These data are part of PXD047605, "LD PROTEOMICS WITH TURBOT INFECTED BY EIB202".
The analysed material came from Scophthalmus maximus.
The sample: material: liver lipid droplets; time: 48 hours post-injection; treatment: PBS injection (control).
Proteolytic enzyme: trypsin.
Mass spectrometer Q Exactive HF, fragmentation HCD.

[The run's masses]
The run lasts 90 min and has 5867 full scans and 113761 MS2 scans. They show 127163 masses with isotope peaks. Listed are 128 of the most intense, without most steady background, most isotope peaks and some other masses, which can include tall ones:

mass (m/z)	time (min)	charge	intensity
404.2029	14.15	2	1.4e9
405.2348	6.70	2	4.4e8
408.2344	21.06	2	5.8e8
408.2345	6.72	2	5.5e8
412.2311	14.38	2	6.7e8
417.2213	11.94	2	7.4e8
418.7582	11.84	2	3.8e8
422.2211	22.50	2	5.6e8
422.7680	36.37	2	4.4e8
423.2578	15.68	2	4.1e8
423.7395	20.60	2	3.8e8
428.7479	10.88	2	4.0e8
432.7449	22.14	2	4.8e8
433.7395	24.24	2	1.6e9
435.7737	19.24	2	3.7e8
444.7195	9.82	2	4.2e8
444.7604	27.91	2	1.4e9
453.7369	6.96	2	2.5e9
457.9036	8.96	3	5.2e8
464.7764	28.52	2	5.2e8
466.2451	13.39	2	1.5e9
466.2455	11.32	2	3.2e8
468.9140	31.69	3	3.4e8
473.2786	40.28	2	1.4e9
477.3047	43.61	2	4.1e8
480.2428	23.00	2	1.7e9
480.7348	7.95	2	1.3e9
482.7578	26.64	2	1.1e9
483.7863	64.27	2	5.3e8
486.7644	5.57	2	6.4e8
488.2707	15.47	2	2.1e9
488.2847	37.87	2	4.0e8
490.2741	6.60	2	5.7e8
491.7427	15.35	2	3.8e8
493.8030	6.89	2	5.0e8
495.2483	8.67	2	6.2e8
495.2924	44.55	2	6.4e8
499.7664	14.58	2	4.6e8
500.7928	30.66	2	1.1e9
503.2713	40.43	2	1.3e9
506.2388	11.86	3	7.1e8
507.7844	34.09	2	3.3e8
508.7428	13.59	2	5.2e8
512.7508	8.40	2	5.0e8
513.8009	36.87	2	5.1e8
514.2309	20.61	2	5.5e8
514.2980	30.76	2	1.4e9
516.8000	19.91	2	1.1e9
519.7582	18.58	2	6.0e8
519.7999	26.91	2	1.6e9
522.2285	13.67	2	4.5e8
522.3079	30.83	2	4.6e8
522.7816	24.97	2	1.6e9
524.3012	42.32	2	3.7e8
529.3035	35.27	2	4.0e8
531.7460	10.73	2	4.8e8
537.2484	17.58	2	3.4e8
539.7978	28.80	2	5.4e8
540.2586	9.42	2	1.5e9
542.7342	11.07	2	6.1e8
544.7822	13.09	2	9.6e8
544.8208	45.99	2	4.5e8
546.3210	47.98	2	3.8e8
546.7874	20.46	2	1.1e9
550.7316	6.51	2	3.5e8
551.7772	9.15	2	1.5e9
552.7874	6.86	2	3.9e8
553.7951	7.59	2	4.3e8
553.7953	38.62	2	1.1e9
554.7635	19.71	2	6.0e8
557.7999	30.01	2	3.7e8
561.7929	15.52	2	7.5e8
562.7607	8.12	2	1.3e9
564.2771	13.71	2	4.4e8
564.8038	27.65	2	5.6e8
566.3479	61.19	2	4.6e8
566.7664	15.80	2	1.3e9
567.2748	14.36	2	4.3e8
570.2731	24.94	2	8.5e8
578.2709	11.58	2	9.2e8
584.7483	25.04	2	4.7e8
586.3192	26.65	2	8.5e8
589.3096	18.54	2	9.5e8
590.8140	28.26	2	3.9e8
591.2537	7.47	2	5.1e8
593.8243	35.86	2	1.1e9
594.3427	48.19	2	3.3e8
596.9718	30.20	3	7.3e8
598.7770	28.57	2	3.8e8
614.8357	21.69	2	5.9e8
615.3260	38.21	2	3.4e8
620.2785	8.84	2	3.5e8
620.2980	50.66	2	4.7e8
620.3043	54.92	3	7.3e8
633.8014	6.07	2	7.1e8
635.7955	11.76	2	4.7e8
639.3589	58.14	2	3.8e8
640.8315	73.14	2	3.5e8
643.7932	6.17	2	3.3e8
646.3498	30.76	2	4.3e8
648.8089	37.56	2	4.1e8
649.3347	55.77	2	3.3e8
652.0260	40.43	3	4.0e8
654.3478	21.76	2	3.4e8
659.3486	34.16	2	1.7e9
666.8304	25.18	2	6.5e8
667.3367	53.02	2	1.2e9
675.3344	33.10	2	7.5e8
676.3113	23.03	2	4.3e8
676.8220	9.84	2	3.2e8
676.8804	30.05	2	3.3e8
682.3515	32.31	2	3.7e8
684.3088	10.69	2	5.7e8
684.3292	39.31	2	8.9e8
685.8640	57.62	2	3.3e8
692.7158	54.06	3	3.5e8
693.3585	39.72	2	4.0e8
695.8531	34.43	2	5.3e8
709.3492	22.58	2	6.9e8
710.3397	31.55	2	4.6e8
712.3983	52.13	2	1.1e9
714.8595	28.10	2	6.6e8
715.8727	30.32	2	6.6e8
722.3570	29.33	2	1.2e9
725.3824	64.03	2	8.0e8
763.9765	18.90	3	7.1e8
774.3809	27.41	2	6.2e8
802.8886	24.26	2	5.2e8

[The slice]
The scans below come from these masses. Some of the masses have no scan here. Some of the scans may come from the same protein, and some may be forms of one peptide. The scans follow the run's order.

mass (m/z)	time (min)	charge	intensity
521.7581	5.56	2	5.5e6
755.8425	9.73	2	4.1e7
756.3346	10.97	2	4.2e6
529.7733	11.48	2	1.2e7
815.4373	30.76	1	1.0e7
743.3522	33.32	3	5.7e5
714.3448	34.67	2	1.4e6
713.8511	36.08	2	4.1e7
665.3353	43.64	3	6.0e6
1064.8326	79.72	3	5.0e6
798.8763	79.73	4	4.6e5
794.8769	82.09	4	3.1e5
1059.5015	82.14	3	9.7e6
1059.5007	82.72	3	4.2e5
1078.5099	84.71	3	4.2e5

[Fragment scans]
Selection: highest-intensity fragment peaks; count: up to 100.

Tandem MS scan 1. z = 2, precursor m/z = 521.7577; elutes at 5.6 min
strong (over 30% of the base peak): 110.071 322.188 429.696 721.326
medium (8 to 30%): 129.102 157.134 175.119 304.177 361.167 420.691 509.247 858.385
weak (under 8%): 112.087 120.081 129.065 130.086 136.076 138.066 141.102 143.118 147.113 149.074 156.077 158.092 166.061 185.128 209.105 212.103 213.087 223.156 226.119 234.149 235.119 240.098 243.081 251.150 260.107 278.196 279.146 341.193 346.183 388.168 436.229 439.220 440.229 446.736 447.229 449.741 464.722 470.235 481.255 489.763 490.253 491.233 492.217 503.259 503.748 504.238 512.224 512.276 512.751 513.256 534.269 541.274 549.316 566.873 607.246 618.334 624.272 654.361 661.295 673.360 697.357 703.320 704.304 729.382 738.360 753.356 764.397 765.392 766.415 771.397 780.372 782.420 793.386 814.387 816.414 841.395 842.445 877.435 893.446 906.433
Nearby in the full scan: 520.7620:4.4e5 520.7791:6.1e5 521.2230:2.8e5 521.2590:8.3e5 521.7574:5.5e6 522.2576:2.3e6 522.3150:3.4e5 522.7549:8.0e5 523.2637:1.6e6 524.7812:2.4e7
Assignment: AIHPDYGNR (prob. 99%)
Protein: Catalase (F2P81_006451, A0A6A4T386)
Identified fragments:
m/z 110.071: imm H
m/z 112.087: imm R-NH3
m/z 136.076: imm Y
m/z 157.134: a2
m/z 158.092: y1-NH3
m/z 175.119: y1
m/z 185.128: b2
m/z 213.087: internal PD
m/z 223.156: internal IH-CO
m/z 235.119: internal HP
m/z 251.150: internal IH
m/z 304.177: b3-H2O
m/z 322.188: b3
m/z 346.183: y3
m/z 361.167: y6²⁺
m/z 420.691: y7-H2O²⁺
m/z 429.696: y7²⁺
m/z 491.233: y4-H2O
m/z 492.217: y4-NH3
m/z 509.247: y4
m/z 512.751: precursor-H2O²⁺
m/z 513.256: precursor-H2O²⁺ isotope
m/z 534.269: b5
m/z 607.246: y5-NH3
m/z 624.272: y5
m/z 703.320: y6-H2O
m/z 704.304: y6-NH3
m/z 721.326: y6
m/z 858.385: y7

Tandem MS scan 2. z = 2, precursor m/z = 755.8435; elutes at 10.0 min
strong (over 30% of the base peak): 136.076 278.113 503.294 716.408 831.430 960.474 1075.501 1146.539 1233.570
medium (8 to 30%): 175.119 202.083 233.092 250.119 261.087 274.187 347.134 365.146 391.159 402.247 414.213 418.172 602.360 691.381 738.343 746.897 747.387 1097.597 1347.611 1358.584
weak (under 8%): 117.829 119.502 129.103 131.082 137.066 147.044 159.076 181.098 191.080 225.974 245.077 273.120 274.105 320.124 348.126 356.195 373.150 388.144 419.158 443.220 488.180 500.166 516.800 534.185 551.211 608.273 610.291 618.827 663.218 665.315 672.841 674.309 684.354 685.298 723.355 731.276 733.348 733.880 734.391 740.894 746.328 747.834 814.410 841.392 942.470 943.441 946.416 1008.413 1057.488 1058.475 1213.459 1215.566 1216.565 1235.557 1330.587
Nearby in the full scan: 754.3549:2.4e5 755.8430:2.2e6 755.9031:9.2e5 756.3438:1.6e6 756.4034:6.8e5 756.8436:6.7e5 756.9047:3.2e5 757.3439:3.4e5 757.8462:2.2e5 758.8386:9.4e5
Assignment: YNSADEDNVTQVR (prob. 99%)
Protein: Catalase (F2P81_006451, A0A6A4T386)
Identified fragments:
m/z 131.082: internal SA-CO
m/z 136.076: imm Y
m/z 159.076: internal SA
m/z 175.119: y1
m/z 202.083: internal NS
m/z 245.077: internal DE
m/z 250.119: a2
m/z 261.087: b2-NH3
m/z 273.120: internal NSA
m/z 274.105: internal SAD
m/z 274.187: y2
m/z 278.113: b2
m/z 347.134: b3-H2O
m/z 365.146: b3
m/z 388.144: internal NSAD
m/z 402.247: y3
m/z 418.172: b4-H2O
m/z 419.158: b4-NH3
m/z 503.294: y4
m/z 534.185: b5-NH3
m/z 551.211: b5
m/z 602.360: y5
m/z 674.309: y12²⁺
m/z 716.408: y6
m/z 814.410: y7-NH3
m/z 831.430: y7
m/z 942.470: y8-H2O
m/z 943.441: y8-NH3
m/z 960.474: y8
m/z 1057.488: y9-H2O
m/z 1058.475: y9-NH3
m/z 1075.501: y9
m/z 1146.539: y10
m/z 1215.566: y11-H2O
m/z 1216.565: y11-H2O isotope
m/z 1233.570: y11
m/z 1330.587: y12-NH3
m/z 1347.611: y12

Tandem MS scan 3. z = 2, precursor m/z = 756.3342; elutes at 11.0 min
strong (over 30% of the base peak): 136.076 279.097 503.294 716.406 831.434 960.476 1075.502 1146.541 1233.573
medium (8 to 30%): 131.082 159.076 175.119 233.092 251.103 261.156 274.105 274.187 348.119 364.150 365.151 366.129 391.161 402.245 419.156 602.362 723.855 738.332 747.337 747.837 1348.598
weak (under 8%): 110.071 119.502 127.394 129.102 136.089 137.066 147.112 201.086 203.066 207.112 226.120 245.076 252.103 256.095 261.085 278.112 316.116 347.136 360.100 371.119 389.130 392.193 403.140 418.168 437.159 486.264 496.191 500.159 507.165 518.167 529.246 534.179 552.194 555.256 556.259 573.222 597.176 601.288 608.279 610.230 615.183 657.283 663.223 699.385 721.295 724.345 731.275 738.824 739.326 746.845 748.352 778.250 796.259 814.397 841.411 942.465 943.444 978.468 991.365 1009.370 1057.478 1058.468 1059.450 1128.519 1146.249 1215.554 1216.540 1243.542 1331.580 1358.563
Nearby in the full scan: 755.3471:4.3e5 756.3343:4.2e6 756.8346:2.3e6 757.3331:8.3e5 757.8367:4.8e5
Relative to scan 2, this peptide measures about 0.98 Da heavier. The peaks in common include scan 2's y4, y5, y6, y7, y8, y9, y10 and y11. Moved by the same mass: that scan's b2 to 279.097, b3 to 366.129, b5 to 552.194, y12 to 1348.598.
Assignment: YN(+0.98)SADEDNVTQVR (prob. 99%)
Protein: Catalase (F2P81_006451, A0A6A4T386)
Identified fragments:
m/z 131.082: internal SA-CO
m/z 136.076: imm Y
m/z 159.076: internal SA
m/z 175.119: y1
m/z 203.066: internal N(+0.98)S
m/z 245.076: internal DE
m/z 251.103: a2
m/z 256.095: internal N(+0.98)SA-H2O
m/z 261.085: b2-H2O
m/z 274.105: internal N(+0.98)SA
m/z 274.187: y2
m/z 279.097: b2
m/z 316.116: internal ADE
m/z 348.119: b3-H2O
m/z 366.129: b3
m/z 389.130: internal N(+0.98)SAD
m/z 402.245: y3
m/z 419.156: b4-H2O
m/z 486.264: y4-NH3
m/z 503.294: y4
m/z 529.246: y9-H2O²⁺
m/z 534.179: b5-H2O
m/z 552.194: b5
m/z 602.362: y5
m/z 608.279: y11-H2O²⁺
m/z 663.223: b6-H2O
m/z 699.385: y6-NH3
m/z 716.406: y6
m/z 778.250: b7-H2O
m/z 796.259: b7
m/z 831.434: y7
m/z 942.465: y8-H2O
m/z 943.444: y8-NH3
m/z 960.476: y8
m/z 991.365: b9-H2O
m/z 1009.370: b9
m/z 1058.468: y9-NH3
m/z 1075.502: y9
m/z 1128.519: y10-H2O
m/z 1146.541: y10
m/z 1215.554: y11-H2O
m/z 1216.540: y11-NH3
m/z 1233.573: y11
m/z 1331.580: y12-NH3
m/z 1348.598: y12

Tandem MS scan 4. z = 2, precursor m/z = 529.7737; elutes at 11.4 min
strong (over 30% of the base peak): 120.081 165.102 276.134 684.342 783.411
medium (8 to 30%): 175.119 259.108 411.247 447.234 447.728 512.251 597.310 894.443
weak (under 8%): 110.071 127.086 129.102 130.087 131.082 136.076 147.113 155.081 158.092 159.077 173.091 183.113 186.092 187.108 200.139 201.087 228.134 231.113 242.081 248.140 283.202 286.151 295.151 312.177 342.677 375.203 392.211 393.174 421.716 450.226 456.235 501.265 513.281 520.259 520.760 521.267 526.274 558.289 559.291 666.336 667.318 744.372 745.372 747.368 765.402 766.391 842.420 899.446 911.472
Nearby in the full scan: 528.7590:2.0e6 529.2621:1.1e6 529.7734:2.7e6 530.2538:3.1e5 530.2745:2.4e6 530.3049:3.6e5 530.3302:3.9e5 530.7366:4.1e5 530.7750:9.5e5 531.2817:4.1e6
Assignment: FQVSADVHR (prob. 99%)
Protein: Catalase (F2P81_006451, A0A6A4T386)
Identified fragments:
m/z 110.071: imm H
m/z 120.081: imm F
m/z 131.082: internal SA-CO
m/z 158.092: y1-NH3
m/z 159.077: internal SA
m/z 175.119: y1
m/z 187.108: internal VS
m/z 200.139: internal QV-CO
m/z 228.134: internal QV
m/z 248.140: a2
m/z 259.108: b2-NH3
m/z 276.134: b2
m/z 295.151: y2-NH3
m/z 312.177: y2
m/z 342.677: y6²⁺
m/z 375.203: b3
m/z 392.211: y7²⁺
m/z 411.247: y3
m/z 447.234: y8-H2O²⁺
m/z 447.728: y8-NH3²⁺
m/z 456.235: y8²⁺
m/z 526.274: y4
m/z 597.310: y5
m/z 666.336: y6-H2O
m/z 667.318: y6-NH3
m/z 684.342: y6
m/z 747.368: b7
m/z 765.402: y7-H2O
m/z 766.391: y7-NH3
m/z 783.411: y7
m/z 894.443: y8-NH3
m/z 911.472: y8

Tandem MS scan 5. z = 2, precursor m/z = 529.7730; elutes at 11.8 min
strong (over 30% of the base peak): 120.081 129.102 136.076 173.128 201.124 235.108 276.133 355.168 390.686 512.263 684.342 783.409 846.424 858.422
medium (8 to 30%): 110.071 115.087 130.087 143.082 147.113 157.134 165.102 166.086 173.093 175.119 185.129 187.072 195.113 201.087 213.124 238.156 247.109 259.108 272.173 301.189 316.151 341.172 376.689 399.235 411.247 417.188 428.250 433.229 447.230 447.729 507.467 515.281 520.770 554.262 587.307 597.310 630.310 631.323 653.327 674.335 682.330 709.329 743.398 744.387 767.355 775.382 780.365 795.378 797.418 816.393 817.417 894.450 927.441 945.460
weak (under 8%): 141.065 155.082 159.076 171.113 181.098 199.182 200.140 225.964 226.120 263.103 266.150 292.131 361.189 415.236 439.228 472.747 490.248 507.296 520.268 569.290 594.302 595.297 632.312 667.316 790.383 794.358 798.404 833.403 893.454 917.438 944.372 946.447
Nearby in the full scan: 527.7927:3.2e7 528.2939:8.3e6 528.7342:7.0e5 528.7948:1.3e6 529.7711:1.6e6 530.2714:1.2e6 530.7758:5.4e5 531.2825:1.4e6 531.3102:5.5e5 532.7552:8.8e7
The same precursor as scan 4 and at about the same time. Recurring here: scan 4's b2, y1, y3, y5, y6 and y7.
Assignment: FQVSADVHR (prob. 95%)
Protein: Catalase (F2P81_006451, A0A6A4T386)
Identified fragments:
m/z 110.071: imm H
m/z 120.081: imm F
m/z 175.119: y1
m/z 259.108: b2-NH3
m/z 276.133: b2
m/z 411.247: y3
m/z 447.230: y8-H2O²⁺
m/z 447.729: y8-NH3²⁺
m/z 520.770: precursor-H2O²⁺
m/z 597.310: y5
m/z 667.316: y6-NH3
m/z 684.342: y6
m/z 783.409: y7
m/z 893.454: y8-H2O
m/z 894.450: y8-NH3

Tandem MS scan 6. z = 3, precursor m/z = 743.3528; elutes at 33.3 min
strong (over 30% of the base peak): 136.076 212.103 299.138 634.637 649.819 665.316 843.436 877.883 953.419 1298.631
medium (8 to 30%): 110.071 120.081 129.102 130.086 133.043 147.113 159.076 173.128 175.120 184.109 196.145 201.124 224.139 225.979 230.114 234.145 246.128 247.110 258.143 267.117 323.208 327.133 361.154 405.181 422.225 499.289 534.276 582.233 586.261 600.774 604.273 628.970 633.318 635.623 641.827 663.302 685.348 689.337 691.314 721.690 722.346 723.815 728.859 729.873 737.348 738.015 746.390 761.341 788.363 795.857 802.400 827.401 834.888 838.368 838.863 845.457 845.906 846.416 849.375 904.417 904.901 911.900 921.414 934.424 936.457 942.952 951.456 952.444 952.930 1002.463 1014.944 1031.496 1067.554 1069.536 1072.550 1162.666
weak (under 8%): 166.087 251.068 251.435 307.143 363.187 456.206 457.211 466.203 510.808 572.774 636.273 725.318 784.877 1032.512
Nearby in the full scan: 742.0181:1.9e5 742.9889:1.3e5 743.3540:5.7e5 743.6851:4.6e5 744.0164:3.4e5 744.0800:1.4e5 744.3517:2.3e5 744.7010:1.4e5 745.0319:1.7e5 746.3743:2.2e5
Assignment: YYPNSFSAPETQPHFVESK (prob. 99%)
Protein: Catalase (F2P81_006451, A0A6A4T386)
Identified fragments:
m/z 110.071: imm H
m/z 120.081: imm F
m/z 129.102: y1-H2O
m/z 130.086: y1-NH3
m/z 136.076: imm Y
m/z 147.113: y1
m/z 234.145: y2
m/z 299.138: a2
m/z 327.133: b2
m/z 363.187: y3
m/z 422.225: y7²⁺
m/z 604.273: internal PNSFSA
m/z 634.637: y17³⁺
m/z 649.819: y11²⁺
m/z 685.348: y12²⁺
m/z 728.859: y13²⁺
m/z 737.348: precursor-H2O³⁺
m/z 746.390: y6
m/z 802.400: y14²⁺
m/z 843.436: y7
m/z 845.906: y15²⁺
m/z 942.952: y17-NH3²⁺
m/z 951.456: y17²⁺
m/z 1072.550: y9
m/z 1298.631: y11

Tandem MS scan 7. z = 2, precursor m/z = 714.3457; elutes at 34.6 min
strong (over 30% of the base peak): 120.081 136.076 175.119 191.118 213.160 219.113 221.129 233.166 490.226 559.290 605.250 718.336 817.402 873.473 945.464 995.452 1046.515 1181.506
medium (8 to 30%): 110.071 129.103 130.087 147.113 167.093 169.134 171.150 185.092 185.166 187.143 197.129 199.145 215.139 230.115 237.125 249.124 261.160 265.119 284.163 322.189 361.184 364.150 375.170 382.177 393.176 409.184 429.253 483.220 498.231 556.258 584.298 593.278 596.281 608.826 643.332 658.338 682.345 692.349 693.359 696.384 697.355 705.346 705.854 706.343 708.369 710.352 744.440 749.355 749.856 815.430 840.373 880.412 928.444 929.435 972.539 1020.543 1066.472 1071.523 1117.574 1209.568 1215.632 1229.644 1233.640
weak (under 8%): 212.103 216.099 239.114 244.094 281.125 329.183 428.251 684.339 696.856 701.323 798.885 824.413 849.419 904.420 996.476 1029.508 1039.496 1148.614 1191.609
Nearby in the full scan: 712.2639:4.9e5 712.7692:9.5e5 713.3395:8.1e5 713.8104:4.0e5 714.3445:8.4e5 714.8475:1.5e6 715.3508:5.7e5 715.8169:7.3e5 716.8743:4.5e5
Assignment: AFYTQVLN(+0.98)EGER (prob. 99%)
Protein: Catalase (F2P81_006451, A0A6A4T386)
Identified fragments:
m/z 120.081: imm F
m/z 136.076: imm Y
m/z 175.119: y1
m/z 185.166: internal VL-CO
m/z 191.118: a2
m/z 212.103: internal TQ-H2O
m/z 213.160: internal VL
m/z 219.113: b2
m/z 230.115: internal TQ
m/z 237.125: internal YT-CO
m/z 265.119: internal YT
m/z 329.183: internal TQV
m/z 361.184: y3
m/z 375.170: internal YTQ-H2O
m/z 382.177: b3
m/z 393.176: internal YTQ
m/z 483.220: b4
m/z 490.226: y4
m/z 593.278: b5-H2O
m/z 596.281: y10-H2O²⁺
m/z 605.250: y5
m/z 705.346: precursor-H2O²⁺
m/z 705.854: precursor-H2O²⁺ isotope
m/z 710.352: b6
m/z 718.336: y6
m/z 817.402: y7
m/z 928.444: y8-NH3
m/z 945.464: y8
m/z 1046.515: y9
m/z 1209.568: y10

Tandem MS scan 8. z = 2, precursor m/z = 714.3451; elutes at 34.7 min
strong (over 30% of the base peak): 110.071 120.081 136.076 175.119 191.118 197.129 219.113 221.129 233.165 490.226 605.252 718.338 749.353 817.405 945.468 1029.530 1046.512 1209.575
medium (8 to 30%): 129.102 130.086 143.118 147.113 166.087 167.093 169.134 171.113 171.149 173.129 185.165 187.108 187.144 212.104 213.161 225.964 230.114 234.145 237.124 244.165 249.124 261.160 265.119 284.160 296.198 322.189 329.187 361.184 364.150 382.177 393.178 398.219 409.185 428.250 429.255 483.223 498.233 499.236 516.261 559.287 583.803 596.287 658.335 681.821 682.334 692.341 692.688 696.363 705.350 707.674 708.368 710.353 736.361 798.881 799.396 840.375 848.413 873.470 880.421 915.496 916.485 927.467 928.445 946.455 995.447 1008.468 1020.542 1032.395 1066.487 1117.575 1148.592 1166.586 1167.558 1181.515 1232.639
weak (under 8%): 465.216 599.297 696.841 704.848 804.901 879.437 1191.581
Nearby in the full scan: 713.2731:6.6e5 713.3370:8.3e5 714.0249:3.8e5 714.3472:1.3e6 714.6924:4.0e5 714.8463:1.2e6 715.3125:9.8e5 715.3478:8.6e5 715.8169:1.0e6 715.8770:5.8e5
The same precursor as scan 7 and at about the same time. Shared peaks include that scan's y3, y4, y5, y6, y7, y8, y9 and y10.
Assignment: AFYTQVLN(+0.98)EGER (prob. 99%)
Protein: Catalase (F2P81_006451, A0A6A4T386)
Identified fragments:
m/z 120.081: imm F
m/z 136.076: imm Y
m/z 175.119: y1
m/z 185.165: internal VL-CO
m/z 191.118: a2
m/z 212.104: internal TQ-H2O
m/z 213.161: internal VL
m/z 219.113: b2
m/z 230.114: internal TQ
m/z 237.124: internal YT-CO
m/z 265.119: internal YT
m/z 361.184: y3
m/z 382.177: b3
m/z 393.178: internal YTQ
m/z 465.216: b4-H2O
m/z 483.223: b4
m/z 490.226: y4
m/z 596.287: y10-H2O²⁺
m/z 605.252: y5
m/z 692.341: b6-H2O
m/z 710.353: b6
m/z 718.338: y6
m/z 799.396: y7-H2O
m/z 817.405: y7
m/z 928.445: y8-NH3
m/z 945.468: y8
m/z 1046.512: y9
m/z 1209.575: y10

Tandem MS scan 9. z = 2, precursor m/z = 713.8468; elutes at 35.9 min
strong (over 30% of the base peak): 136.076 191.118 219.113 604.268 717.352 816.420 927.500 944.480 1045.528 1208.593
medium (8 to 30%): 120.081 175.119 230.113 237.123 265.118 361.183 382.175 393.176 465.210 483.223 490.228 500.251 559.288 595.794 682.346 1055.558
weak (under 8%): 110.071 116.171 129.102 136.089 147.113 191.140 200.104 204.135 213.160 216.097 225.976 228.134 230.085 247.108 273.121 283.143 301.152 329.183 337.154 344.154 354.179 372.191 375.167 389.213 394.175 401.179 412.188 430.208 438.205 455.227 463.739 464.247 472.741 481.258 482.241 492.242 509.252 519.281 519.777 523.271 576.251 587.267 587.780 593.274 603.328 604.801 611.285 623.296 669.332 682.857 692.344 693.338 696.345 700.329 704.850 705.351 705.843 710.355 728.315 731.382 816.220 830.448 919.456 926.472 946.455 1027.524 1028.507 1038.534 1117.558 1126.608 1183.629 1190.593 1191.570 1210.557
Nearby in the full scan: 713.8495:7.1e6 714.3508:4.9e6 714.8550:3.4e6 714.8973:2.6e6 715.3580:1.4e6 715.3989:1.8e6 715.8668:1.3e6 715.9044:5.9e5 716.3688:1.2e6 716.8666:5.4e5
Against scan 8, this peptide measures about 1.00 Da lighter. The peaks in common include scan 8's b2, b3, b4, b6, y1, y3 and y4. Moved by the same mass: that scan's y5 to 604.268, y6 to 717.352, y7 to 816.420, y8 to 944.480, y9 to 1045.528.
Assignment: AFYTQVLNEGER (prob. 90%)
Protein: Catalase (F2P81_006451, A0A6A4T386)
Identified fragments:
m/z 120.081: imm F
m/z 136.076: imm Y
m/z 175.119: y1
m/z 191.118: a2
m/z 213.160: internal VL
m/z 219.113: b2
m/z 228.134: internal QV
m/z 230.113: internal TQ
m/z 237.123: internal YT-CO
m/z 247.108: internal YT-H2O
m/z 265.118: internal YT
m/z 329.183: internal TQV
m/z 344.154: y3-NH3
m/z 354.179: a3
m/z 361.183: y3
m/z 375.167: internal YTQ-H2O
m/z 382.175: b3
m/z 393.176: internal YTQ
m/z 394.175: internal FYT-H2O
m/z 412.188: internal FYT
m/z 455.227: a4
m/z 463.739: y8-H2O²⁺
m/z 465.210: b4-H2O
m/z 472.741: y8²⁺
m/z 483.223: b4
m/z 490.228: y4
m/z 492.242: internal YTQV
m/z 523.271: y9²⁺
m/z 593.274: b5-H2O
m/z 595.794: y10-H2O²⁺
m/z 604.268: y5
m/z 604.801: y10²⁺
m/z 611.285: b5
m/z 669.332: y11-H2O²⁺
m/z 692.344: b6-H2O
m/z 700.329: y6-NH3
m/z 704.850: precursor-H2O²⁺
m/z 705.351: precursor-H2O²⁺ isotope
m/z 710.355: b6
m/z 717.352: y6
m/z 816.420: y7
m/z 926.472: y8-H2O
m/z 944.480: y8
m/z 1027.524: y9-H2O
m/z 1028.507: y9-NH3
m/z 1045.528: y9
m/z 1191.570: y10-NH3
m/z 1208.593: y10

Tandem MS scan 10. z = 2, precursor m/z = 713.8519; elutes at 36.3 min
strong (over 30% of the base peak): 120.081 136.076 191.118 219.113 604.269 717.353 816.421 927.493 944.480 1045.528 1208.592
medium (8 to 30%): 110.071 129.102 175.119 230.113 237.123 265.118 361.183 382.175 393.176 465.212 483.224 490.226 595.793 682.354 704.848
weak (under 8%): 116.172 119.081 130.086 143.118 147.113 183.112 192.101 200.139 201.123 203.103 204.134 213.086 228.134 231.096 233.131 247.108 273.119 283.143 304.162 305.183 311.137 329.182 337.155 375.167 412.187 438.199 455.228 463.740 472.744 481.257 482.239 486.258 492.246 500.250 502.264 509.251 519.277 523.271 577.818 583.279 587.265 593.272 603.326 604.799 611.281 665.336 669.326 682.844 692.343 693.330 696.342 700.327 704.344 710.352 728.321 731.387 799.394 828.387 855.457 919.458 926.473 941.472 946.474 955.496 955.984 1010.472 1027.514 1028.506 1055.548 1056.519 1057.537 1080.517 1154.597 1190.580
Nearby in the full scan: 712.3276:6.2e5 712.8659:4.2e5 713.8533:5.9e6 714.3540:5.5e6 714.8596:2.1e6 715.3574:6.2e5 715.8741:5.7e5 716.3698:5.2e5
Same precursor as scan 9 and at about the same time. Recurring here: that scan's y6, y7, y8, y8²⁺, y9, y9²⁺, y10 and y10²⁺.
Assignment: AFYTQVLNEGER (prob. 99%)
Protein: Catalase (F2P81_006451, A0A6A4T386)
Identified fragments:
m/z 120.081: imm F
m/z 136.076: imm Y
m/z 175.119: y1
m/z 191.118: a2
m/z 200.139: internal QV-CO
m/z 219.113: b2
m/z 228.134: internal QV
m/z 230.113: internal TQ
m/z 237.123: internal YT-CO
m/z 247.108: internal YT-H2O
m/z 265.118: internal YT
m/z 283.143: internal FY-CO
m/z 304.162: y2
m/z 311.137: internal FY
m/z 329.182: internal TQV
m/z 361.183: y3
m/z 375.167: internal YTQ-H2O
m/z 382.175: b3
m/z 393.176: internal YTQ
m/z 412.187: internal FYT
m/z 455.228: a4
m/z 463.740: y8-H2O²⁺
m/z 465.212: b4-H2O
m/z 472.744: y8²⁺
m/z 483.224: b4
m/z 490.226: y4
m/z 492.246: internal YTQV
m/z 523.271: y9²⁺
m/z 593.272: b5-H2O
m/z 595.793: y10-H2O²⁺
m/z 604.269: y5
m/z 604.799: y10²⁺
m/z 611.281: b5
m/z 669.326: y11-H2O²⁺
m/z 682.354: a6
m/z 692.343: b6-H2O
m/z 693.330: b6-NH3
m/z 700.327: y6-NH3
m/z 704.848: precursor-H2O²⁺
m/z 710.352: b6
m/z 717.353: y6
m/z 799.394: y7-NH3
m/z 816.421: y7
m/z 926.473: y8-H2O
m/z 944.480: y8
m/z 1027.514: y9-H2O
m/z 1028.506: y9-NH3
m/z 1045.528: y9
m/z 1190.580: y10-H2O
m/z 1208.592: y10

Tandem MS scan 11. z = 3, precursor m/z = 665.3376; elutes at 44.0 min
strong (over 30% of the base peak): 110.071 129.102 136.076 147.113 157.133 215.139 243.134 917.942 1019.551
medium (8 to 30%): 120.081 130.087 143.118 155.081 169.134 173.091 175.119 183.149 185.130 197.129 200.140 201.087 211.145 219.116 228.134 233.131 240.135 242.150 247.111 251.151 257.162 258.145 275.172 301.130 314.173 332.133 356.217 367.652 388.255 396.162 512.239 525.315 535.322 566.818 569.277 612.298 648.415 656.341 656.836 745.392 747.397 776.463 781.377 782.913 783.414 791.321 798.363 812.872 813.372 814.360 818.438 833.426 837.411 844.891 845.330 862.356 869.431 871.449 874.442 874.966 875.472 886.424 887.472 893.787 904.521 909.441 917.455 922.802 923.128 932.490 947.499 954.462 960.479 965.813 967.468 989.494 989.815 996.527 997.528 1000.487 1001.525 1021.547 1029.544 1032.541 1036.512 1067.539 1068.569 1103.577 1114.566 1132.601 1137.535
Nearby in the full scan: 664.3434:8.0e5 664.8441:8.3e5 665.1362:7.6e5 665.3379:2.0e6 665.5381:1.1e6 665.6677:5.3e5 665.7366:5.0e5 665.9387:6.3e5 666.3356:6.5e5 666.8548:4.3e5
Assignment: LC(+57.02)QNM(+15.99)AGALN(+0.98)GAQIFIQK (prob. 90%)
Protein: Catalase (F2P81_006451, A0A6A4T386)
Identified fragments:
m/z 120.081: imm F
m/z 129.102: y1-H2O
m/z 130.087: y1-NH3
m/z 147.113: y1
m/z 257.162: y2-H2O
m/z 258.145: y2-NH3
m/z 275.172: y2
m/z 388.255: y3
m/z 535.322: y4
m/z 566.818: y10²⁺
m/z 648.415: y5
m/z 776.463: y6
m/z 791.321: b7
m/z 845.330: b8-NH3
m/z 862.356: b8
m/z 904.521: y8
m/z 1019.551: y9

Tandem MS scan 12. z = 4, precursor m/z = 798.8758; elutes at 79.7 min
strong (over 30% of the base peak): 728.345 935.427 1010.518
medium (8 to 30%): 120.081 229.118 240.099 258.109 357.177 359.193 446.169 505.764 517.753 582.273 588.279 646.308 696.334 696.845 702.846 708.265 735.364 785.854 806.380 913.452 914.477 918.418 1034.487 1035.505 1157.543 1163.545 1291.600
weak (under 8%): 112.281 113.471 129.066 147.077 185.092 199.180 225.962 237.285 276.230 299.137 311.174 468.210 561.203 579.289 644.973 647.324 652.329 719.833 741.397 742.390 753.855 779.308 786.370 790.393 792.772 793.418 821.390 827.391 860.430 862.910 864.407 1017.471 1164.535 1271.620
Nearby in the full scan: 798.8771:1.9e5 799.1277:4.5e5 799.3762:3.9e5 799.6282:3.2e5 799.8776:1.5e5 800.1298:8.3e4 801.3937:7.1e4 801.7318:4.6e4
Assignment: NPVNYFAEVEQLAFDPSNM(+15.99)PPGIEASPDK (prob. 99%)
Protein: Catalase (F2P81_006451, A0A6A4T386)
Identified fragments:
m/z 120.081: imm F
m/z 185.092: internal PS
m/z 229.118: internal EV
m/z 240.099: internal EQ-H2O
m/z 258.109: internal EQ
m/z 299.137: internal PSN
m/z 311.174: b3
m/z 357.177: internal VEQ
m/z 359.193: y3
m/z 446.169: internal PSNM(+15.99)
m/z 505.764: y10²⁺
m/z 579.289: y11²⁺
m/z 588.279: b5
m/z 646.308: y6
m/z 719.833: y14-NH3²⁺
m/z 728.345: y14²⁺
m/z 753.855: y15-CH4SO²⁺
m/z 785.854: y15²⁺
m/z 806.380: b7
m/z 913.452: y9
m/z 935.427: b8
m/z 1010.518: y10
m/z 1017.471: b9-NH3
m/z 1034.487: b9
m/z 1157.543: y11
m/z 1163.545: b10
m/z 1291.600: b11

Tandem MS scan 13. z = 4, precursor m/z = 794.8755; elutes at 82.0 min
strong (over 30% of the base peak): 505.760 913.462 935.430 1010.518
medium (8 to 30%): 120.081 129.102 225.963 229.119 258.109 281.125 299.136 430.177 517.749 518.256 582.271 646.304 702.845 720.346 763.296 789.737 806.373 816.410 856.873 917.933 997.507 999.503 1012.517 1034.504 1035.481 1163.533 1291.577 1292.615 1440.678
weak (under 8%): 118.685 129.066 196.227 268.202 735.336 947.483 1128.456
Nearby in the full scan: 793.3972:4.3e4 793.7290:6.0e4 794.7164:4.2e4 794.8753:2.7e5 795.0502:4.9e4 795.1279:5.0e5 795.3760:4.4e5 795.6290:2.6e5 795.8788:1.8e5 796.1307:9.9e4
Relative to scan 12, the neutral mass is about 16.00 Da lighter. The peaks in common include that scan's b8, b9, b10, b11, y6, y9, y10 and y10²⁺. Shifted by that mass, divided by the ion's charge: scan 12's y14²⁺ to 720.346.
Assignment: NPVNYFAEVEQLAFDPSNMPPGIEASPDK (prob. 90%)
Protein: Catalase (F2P81_006451, A0A6A4T386)
Identified fragments:
m/z 120.081: imm F
m/z 129.102: y1-H2O
m/z 229.119: internal EV
m/z 258.109: internal EQ
m/z 281.125: internal PSN-H2O
m/z 299.136: internal PSN
m/z 430.177: internal PSNM
m/z 505.760: y10²⁺
m/z 646.304: y6
m/z 720.346: y14²⁺
m/z 735.336: b6
m/z 806.373: b7
m/z 816.410: y8
m/z 913.462: y9
m/z 935.430: b8
m/z 1010.518: y10
m/z 1034.504: b9
m/z 1163.533: b10
m/z 1291.577: b11

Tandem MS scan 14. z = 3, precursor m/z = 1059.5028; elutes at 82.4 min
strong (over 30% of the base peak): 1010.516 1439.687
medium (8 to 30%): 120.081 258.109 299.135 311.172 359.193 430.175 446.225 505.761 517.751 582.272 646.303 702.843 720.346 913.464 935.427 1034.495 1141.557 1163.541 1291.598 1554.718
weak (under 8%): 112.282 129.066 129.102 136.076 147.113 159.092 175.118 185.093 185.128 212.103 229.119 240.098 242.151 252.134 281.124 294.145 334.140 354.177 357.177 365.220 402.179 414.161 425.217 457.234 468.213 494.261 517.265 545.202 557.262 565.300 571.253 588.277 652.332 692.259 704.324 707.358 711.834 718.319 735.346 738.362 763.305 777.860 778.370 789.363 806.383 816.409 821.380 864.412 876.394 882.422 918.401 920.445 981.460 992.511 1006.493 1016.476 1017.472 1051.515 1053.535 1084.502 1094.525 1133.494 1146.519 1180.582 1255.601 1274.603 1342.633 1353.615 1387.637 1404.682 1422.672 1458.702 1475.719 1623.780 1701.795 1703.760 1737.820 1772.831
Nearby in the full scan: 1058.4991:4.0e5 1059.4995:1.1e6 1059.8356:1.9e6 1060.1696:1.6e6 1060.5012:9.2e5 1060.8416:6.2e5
The same neutral mass as scan 13, in a different charge state and at about the same time. The peaks in common include scan 13's b10, b11, y6, y8, y9, y10, y10²⁺ and y14²⁺.
Assignment: NPVNYFAEVEQLAFDPSNMPPGIEASPDK (prob. 99%)
Protein: Catalase (F2P81_006451, A0A6A4T386)
Identified fragments:
m/z 120.081: imm F
m/z 129.102: y1-H2O
m/z 136.076: imm Y
m/z 147.113: y1
m/z 185.093: internal PS
m/z 185.128: internal LA
m/z 212.103: b2
m/z 229.119: internal EV
m/z 240.098: internal EQ-H2O
m/z 242.151: internal QL
m/z 252.134: internal PPG
m/z 258.109: internal EQ
m/z 281.124: internal PSN-H2O
m/z 294.145: b3-NH3
m/z 299.135: internal PSN
m/z 311.172: b3
m/z 334.140: internal AFD
m/z 357.177: internal VEQ
m/z 359.193: y3
m/z 365.220: internal PPGI
m/z 414.161: internal DPSN
m/z 425.217: b4
m/z 430.175: internal PSNM
m/z 446.225: y4
m/z 457.234: y9²⁺
m/z 494.261: internal PPGIE
m/z 505.761: y10²⁺
m/z 517.265: y5
m/z 565.300: internal PPGIEA
m/z 571.253: b5-NH3
m/z 588.277: b5
m/z 646.303: y6
m/z 711.834: y14-NH3²⁺
m/z 718.319: b6-NH3
m/z 720.346: y14²⁺
m/z 735.346: b6
m/z 777.860: y15²⁺
m/z 789.363: b7-NH3
m/z 806.383: b7
m/z 816.409: y8
m/z 913.464: y9
m/z 918.401: b8-NH3
m/z 935.427: b8
m/z 992.511: y10-H2O
m/z 1010.516: y10
m/z 1016.476: b9-H2O
m/z 1017.472: b9-NH3
m/z 1034.495: b9
m/z 1141.557: y11
m/z 1146.519: b10-NH3
m/z 1163.541: b10
m/z 1255.601: y12
m/z 1291.598: b11
m/z 1342.633: y13
m/z 1404.682: b12
m/z 1439.687: y14
m/z 1458.702: b13-NH3
m/z 1475.719: b13
m/z 1554.718: y15
m/z 1701.795: y16
m/z 1737.820: b15
m/z 1772.831: y17

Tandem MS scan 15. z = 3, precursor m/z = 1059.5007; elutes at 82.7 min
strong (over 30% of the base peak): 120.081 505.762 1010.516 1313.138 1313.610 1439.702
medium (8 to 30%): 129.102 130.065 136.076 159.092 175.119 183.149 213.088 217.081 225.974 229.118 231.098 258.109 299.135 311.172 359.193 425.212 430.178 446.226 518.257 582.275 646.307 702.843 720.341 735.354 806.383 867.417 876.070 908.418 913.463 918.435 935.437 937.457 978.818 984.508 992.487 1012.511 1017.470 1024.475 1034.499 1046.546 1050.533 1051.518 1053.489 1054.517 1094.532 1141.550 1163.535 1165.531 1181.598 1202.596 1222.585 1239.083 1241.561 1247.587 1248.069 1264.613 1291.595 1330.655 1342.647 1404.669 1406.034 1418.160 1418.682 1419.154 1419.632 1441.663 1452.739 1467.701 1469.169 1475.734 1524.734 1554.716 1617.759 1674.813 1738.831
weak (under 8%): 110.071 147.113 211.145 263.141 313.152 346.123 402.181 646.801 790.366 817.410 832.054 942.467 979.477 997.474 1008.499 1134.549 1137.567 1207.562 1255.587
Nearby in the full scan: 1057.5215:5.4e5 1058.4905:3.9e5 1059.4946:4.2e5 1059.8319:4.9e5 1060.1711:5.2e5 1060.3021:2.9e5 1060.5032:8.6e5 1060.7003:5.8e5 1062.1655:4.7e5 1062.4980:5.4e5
The same precursor as scan 14 and at about the same time. Recurring here: scan 14's y10, y10²⁺, y11, y12, y13, y14, y14²⁺ and y15.
Assignment: NPVNYFAEVEQLAFDPSNMPPGIEASPDK (prob. 98%)
Protein: Catalase (F2P81_006451, A0A6A4T386)
Identified fragments:
m/z 120.081: imm F
m/z 129.102: y1-H2O
m/z 136.076: imm Y
m/z 147.113: y1
m/z 299.135: internal PSN
m/z 311.172: b3
m/z 359.193: y3
m/z 425.212: b4
m/z 430.178: internal PSNM
m/z 446.226: y4
m/z 505.762: y10²⁺
m/z 646.307: y6
m/z 720.341: y14²⁺
m/z 735.354: b6
m/z 806.383: b7
m/z 913.463: y9
m/z 935.437: b8
m/z 992.487: y10-H2O
m/z 1010.516: y10
m/z 1017.470: b9-NH3
m/z 1034.499: b9
m/z 1053.489: precursor-H2O³⁺
m/z 1141.550: y11
m/z 1163.535: b10
m/z 1255.587: y12
m/z 1291.595: b11
m/z 1342.647: y13
m/z 1404.669: b12
m/z 1439.702: y14
m/z 1475.734: b13
m/z 1554.716: y15

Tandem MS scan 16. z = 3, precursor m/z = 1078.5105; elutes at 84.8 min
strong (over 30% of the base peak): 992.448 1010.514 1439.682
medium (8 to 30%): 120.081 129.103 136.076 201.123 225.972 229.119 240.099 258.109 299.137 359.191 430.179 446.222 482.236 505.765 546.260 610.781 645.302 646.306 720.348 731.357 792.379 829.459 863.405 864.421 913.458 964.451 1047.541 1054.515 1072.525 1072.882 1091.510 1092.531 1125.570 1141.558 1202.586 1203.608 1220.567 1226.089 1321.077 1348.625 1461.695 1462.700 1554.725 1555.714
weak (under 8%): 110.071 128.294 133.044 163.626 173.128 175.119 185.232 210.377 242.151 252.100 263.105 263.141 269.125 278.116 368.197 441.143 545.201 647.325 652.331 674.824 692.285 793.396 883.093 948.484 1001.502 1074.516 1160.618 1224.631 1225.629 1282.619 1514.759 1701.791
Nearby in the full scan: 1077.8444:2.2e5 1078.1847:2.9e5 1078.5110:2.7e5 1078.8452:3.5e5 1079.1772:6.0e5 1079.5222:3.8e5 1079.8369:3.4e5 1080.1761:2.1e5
Compared with scan 14, the neutral mass is about 57.02 Da heavier. The peaks in common include scan 14's y9, y10, y10²⁺, y11, y14, y14²⁺, y15 and y16. Moved by the same mass: that scan's b2 to 269.125, b3 to 368.197, b4 to 482.236, b5 to 645.302, b6 to 792.379.
Assignment: (+57.02)-NPVNYFAEVEQLAFDPSNMPPGIEASPDK (prob. 70%)
Protein: Catalase (F2P81_006451, A0A6A4T386), if the peptide is right
Identified fragments:
m/z 120.081: imm F
m/z 129.103: y1-H2O
m/z 136.076: imm Y
m/z 201.123: internal EV-CO
m/z 229.119: internal EV
m/z 240.099: internal EQ-H2O
m/z 242.151: internal QL
m/z 252.100: b2-NH3
m/z 258.109: internal EQ
m/z 263.105: internal FD
m/z 269.125: b2
m/z 278.116: internal NY
m/z 299.137: internal PSN
m/z 359.191: y3
m/z 368.197: b3
m/z 430.179: internal PSNM
m/z 446.222: y4
m/z 482.236: b4
m/z 505.765: y10²⁺
m/z 645.302: b5
m/z 646.306: y6
m/z 720.348: y14²⁺
m/z 792.379: b6
m/z 863.405: b7
m/z 913.458: y9
m/z 964.451: a8
m/z 992.448: b8
m/z 1010.514: y10
m/z 1072.525: precursor-H2O³⁺
m/z 1091.510: b9
m/z 1141.558: y11
m/z 1220.567: b10
m/z 1348.625: b11
m/z 1439.682: y14
m/z 1461.695: b12
m/z 1462.700: b12 isotope
m/z 1554.725: y15
m/z 1701.791: y16

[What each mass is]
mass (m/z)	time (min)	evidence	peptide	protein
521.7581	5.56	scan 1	AIHPDYGNR	Catalase (A0A6A4T386)
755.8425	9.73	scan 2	YNSADEDNVTQVR	Catalase (A0A6A4T386)
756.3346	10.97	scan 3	YN(+0.98)SADEDNVTQVR	Catalase (A0A6A4T386)
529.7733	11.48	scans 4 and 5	FQVSADVHR	Catalase (A0A6A4T386)
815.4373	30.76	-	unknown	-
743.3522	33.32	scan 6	YYPNSFSAPETQPHFVESK	Catalase (A0A6A4T386)
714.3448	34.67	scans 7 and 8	AFYTQVLN(+0.98)EGER	Catalase (A0A6A4T386)
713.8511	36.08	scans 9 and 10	AFYTQVLNEGER	Catalase (A0A6A4T386)
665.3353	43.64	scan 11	LC(+57.02)QNM(+15.99)AGALN(+0.98)GAQIFIQK	Catalase (A0A6A4T386)
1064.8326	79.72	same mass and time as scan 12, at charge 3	NPVNYFAEVEQLAFDPSNM(+15.99)PPGIEASPDK	Catalase (A0A6A4T386)
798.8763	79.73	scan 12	NPVNYFAEVEQLAFDPSNM(+15.99)PPGIEASPDK	Catalase (A0A6A4T386)
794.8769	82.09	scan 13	NPVNYFAEVEQLAFDPSNMPPGIEASPDK	Catalase (A0A6A4T386)
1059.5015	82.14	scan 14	NPVNYFAEVEQLAFDPSNMPPGIEASPDK	Catalase (A0A6A4T386)
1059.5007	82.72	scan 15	NPVNYFAEVEQLAFDPSNMPPGIEASPDK	Catalase (A0A6A4T386)
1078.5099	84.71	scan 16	(+57.02)-NPVNYFAEVEQLAFDPSNMPPGIEASPDK (uncertain)	Catalase (A0A6A4T386), if the peptide is right

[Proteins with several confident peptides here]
- Scans 1, 2, 3, 4, 5, 6, 7, 8, 9, 10, 11, 12, 13, 14 and 15: 7 peptides of Catalase (F2P81_006451, A0A6A4T386). These scans cover residues 321-349, 404-456, 459-476 and 484-492 of its 548 residues. Scan 16 may belong here too.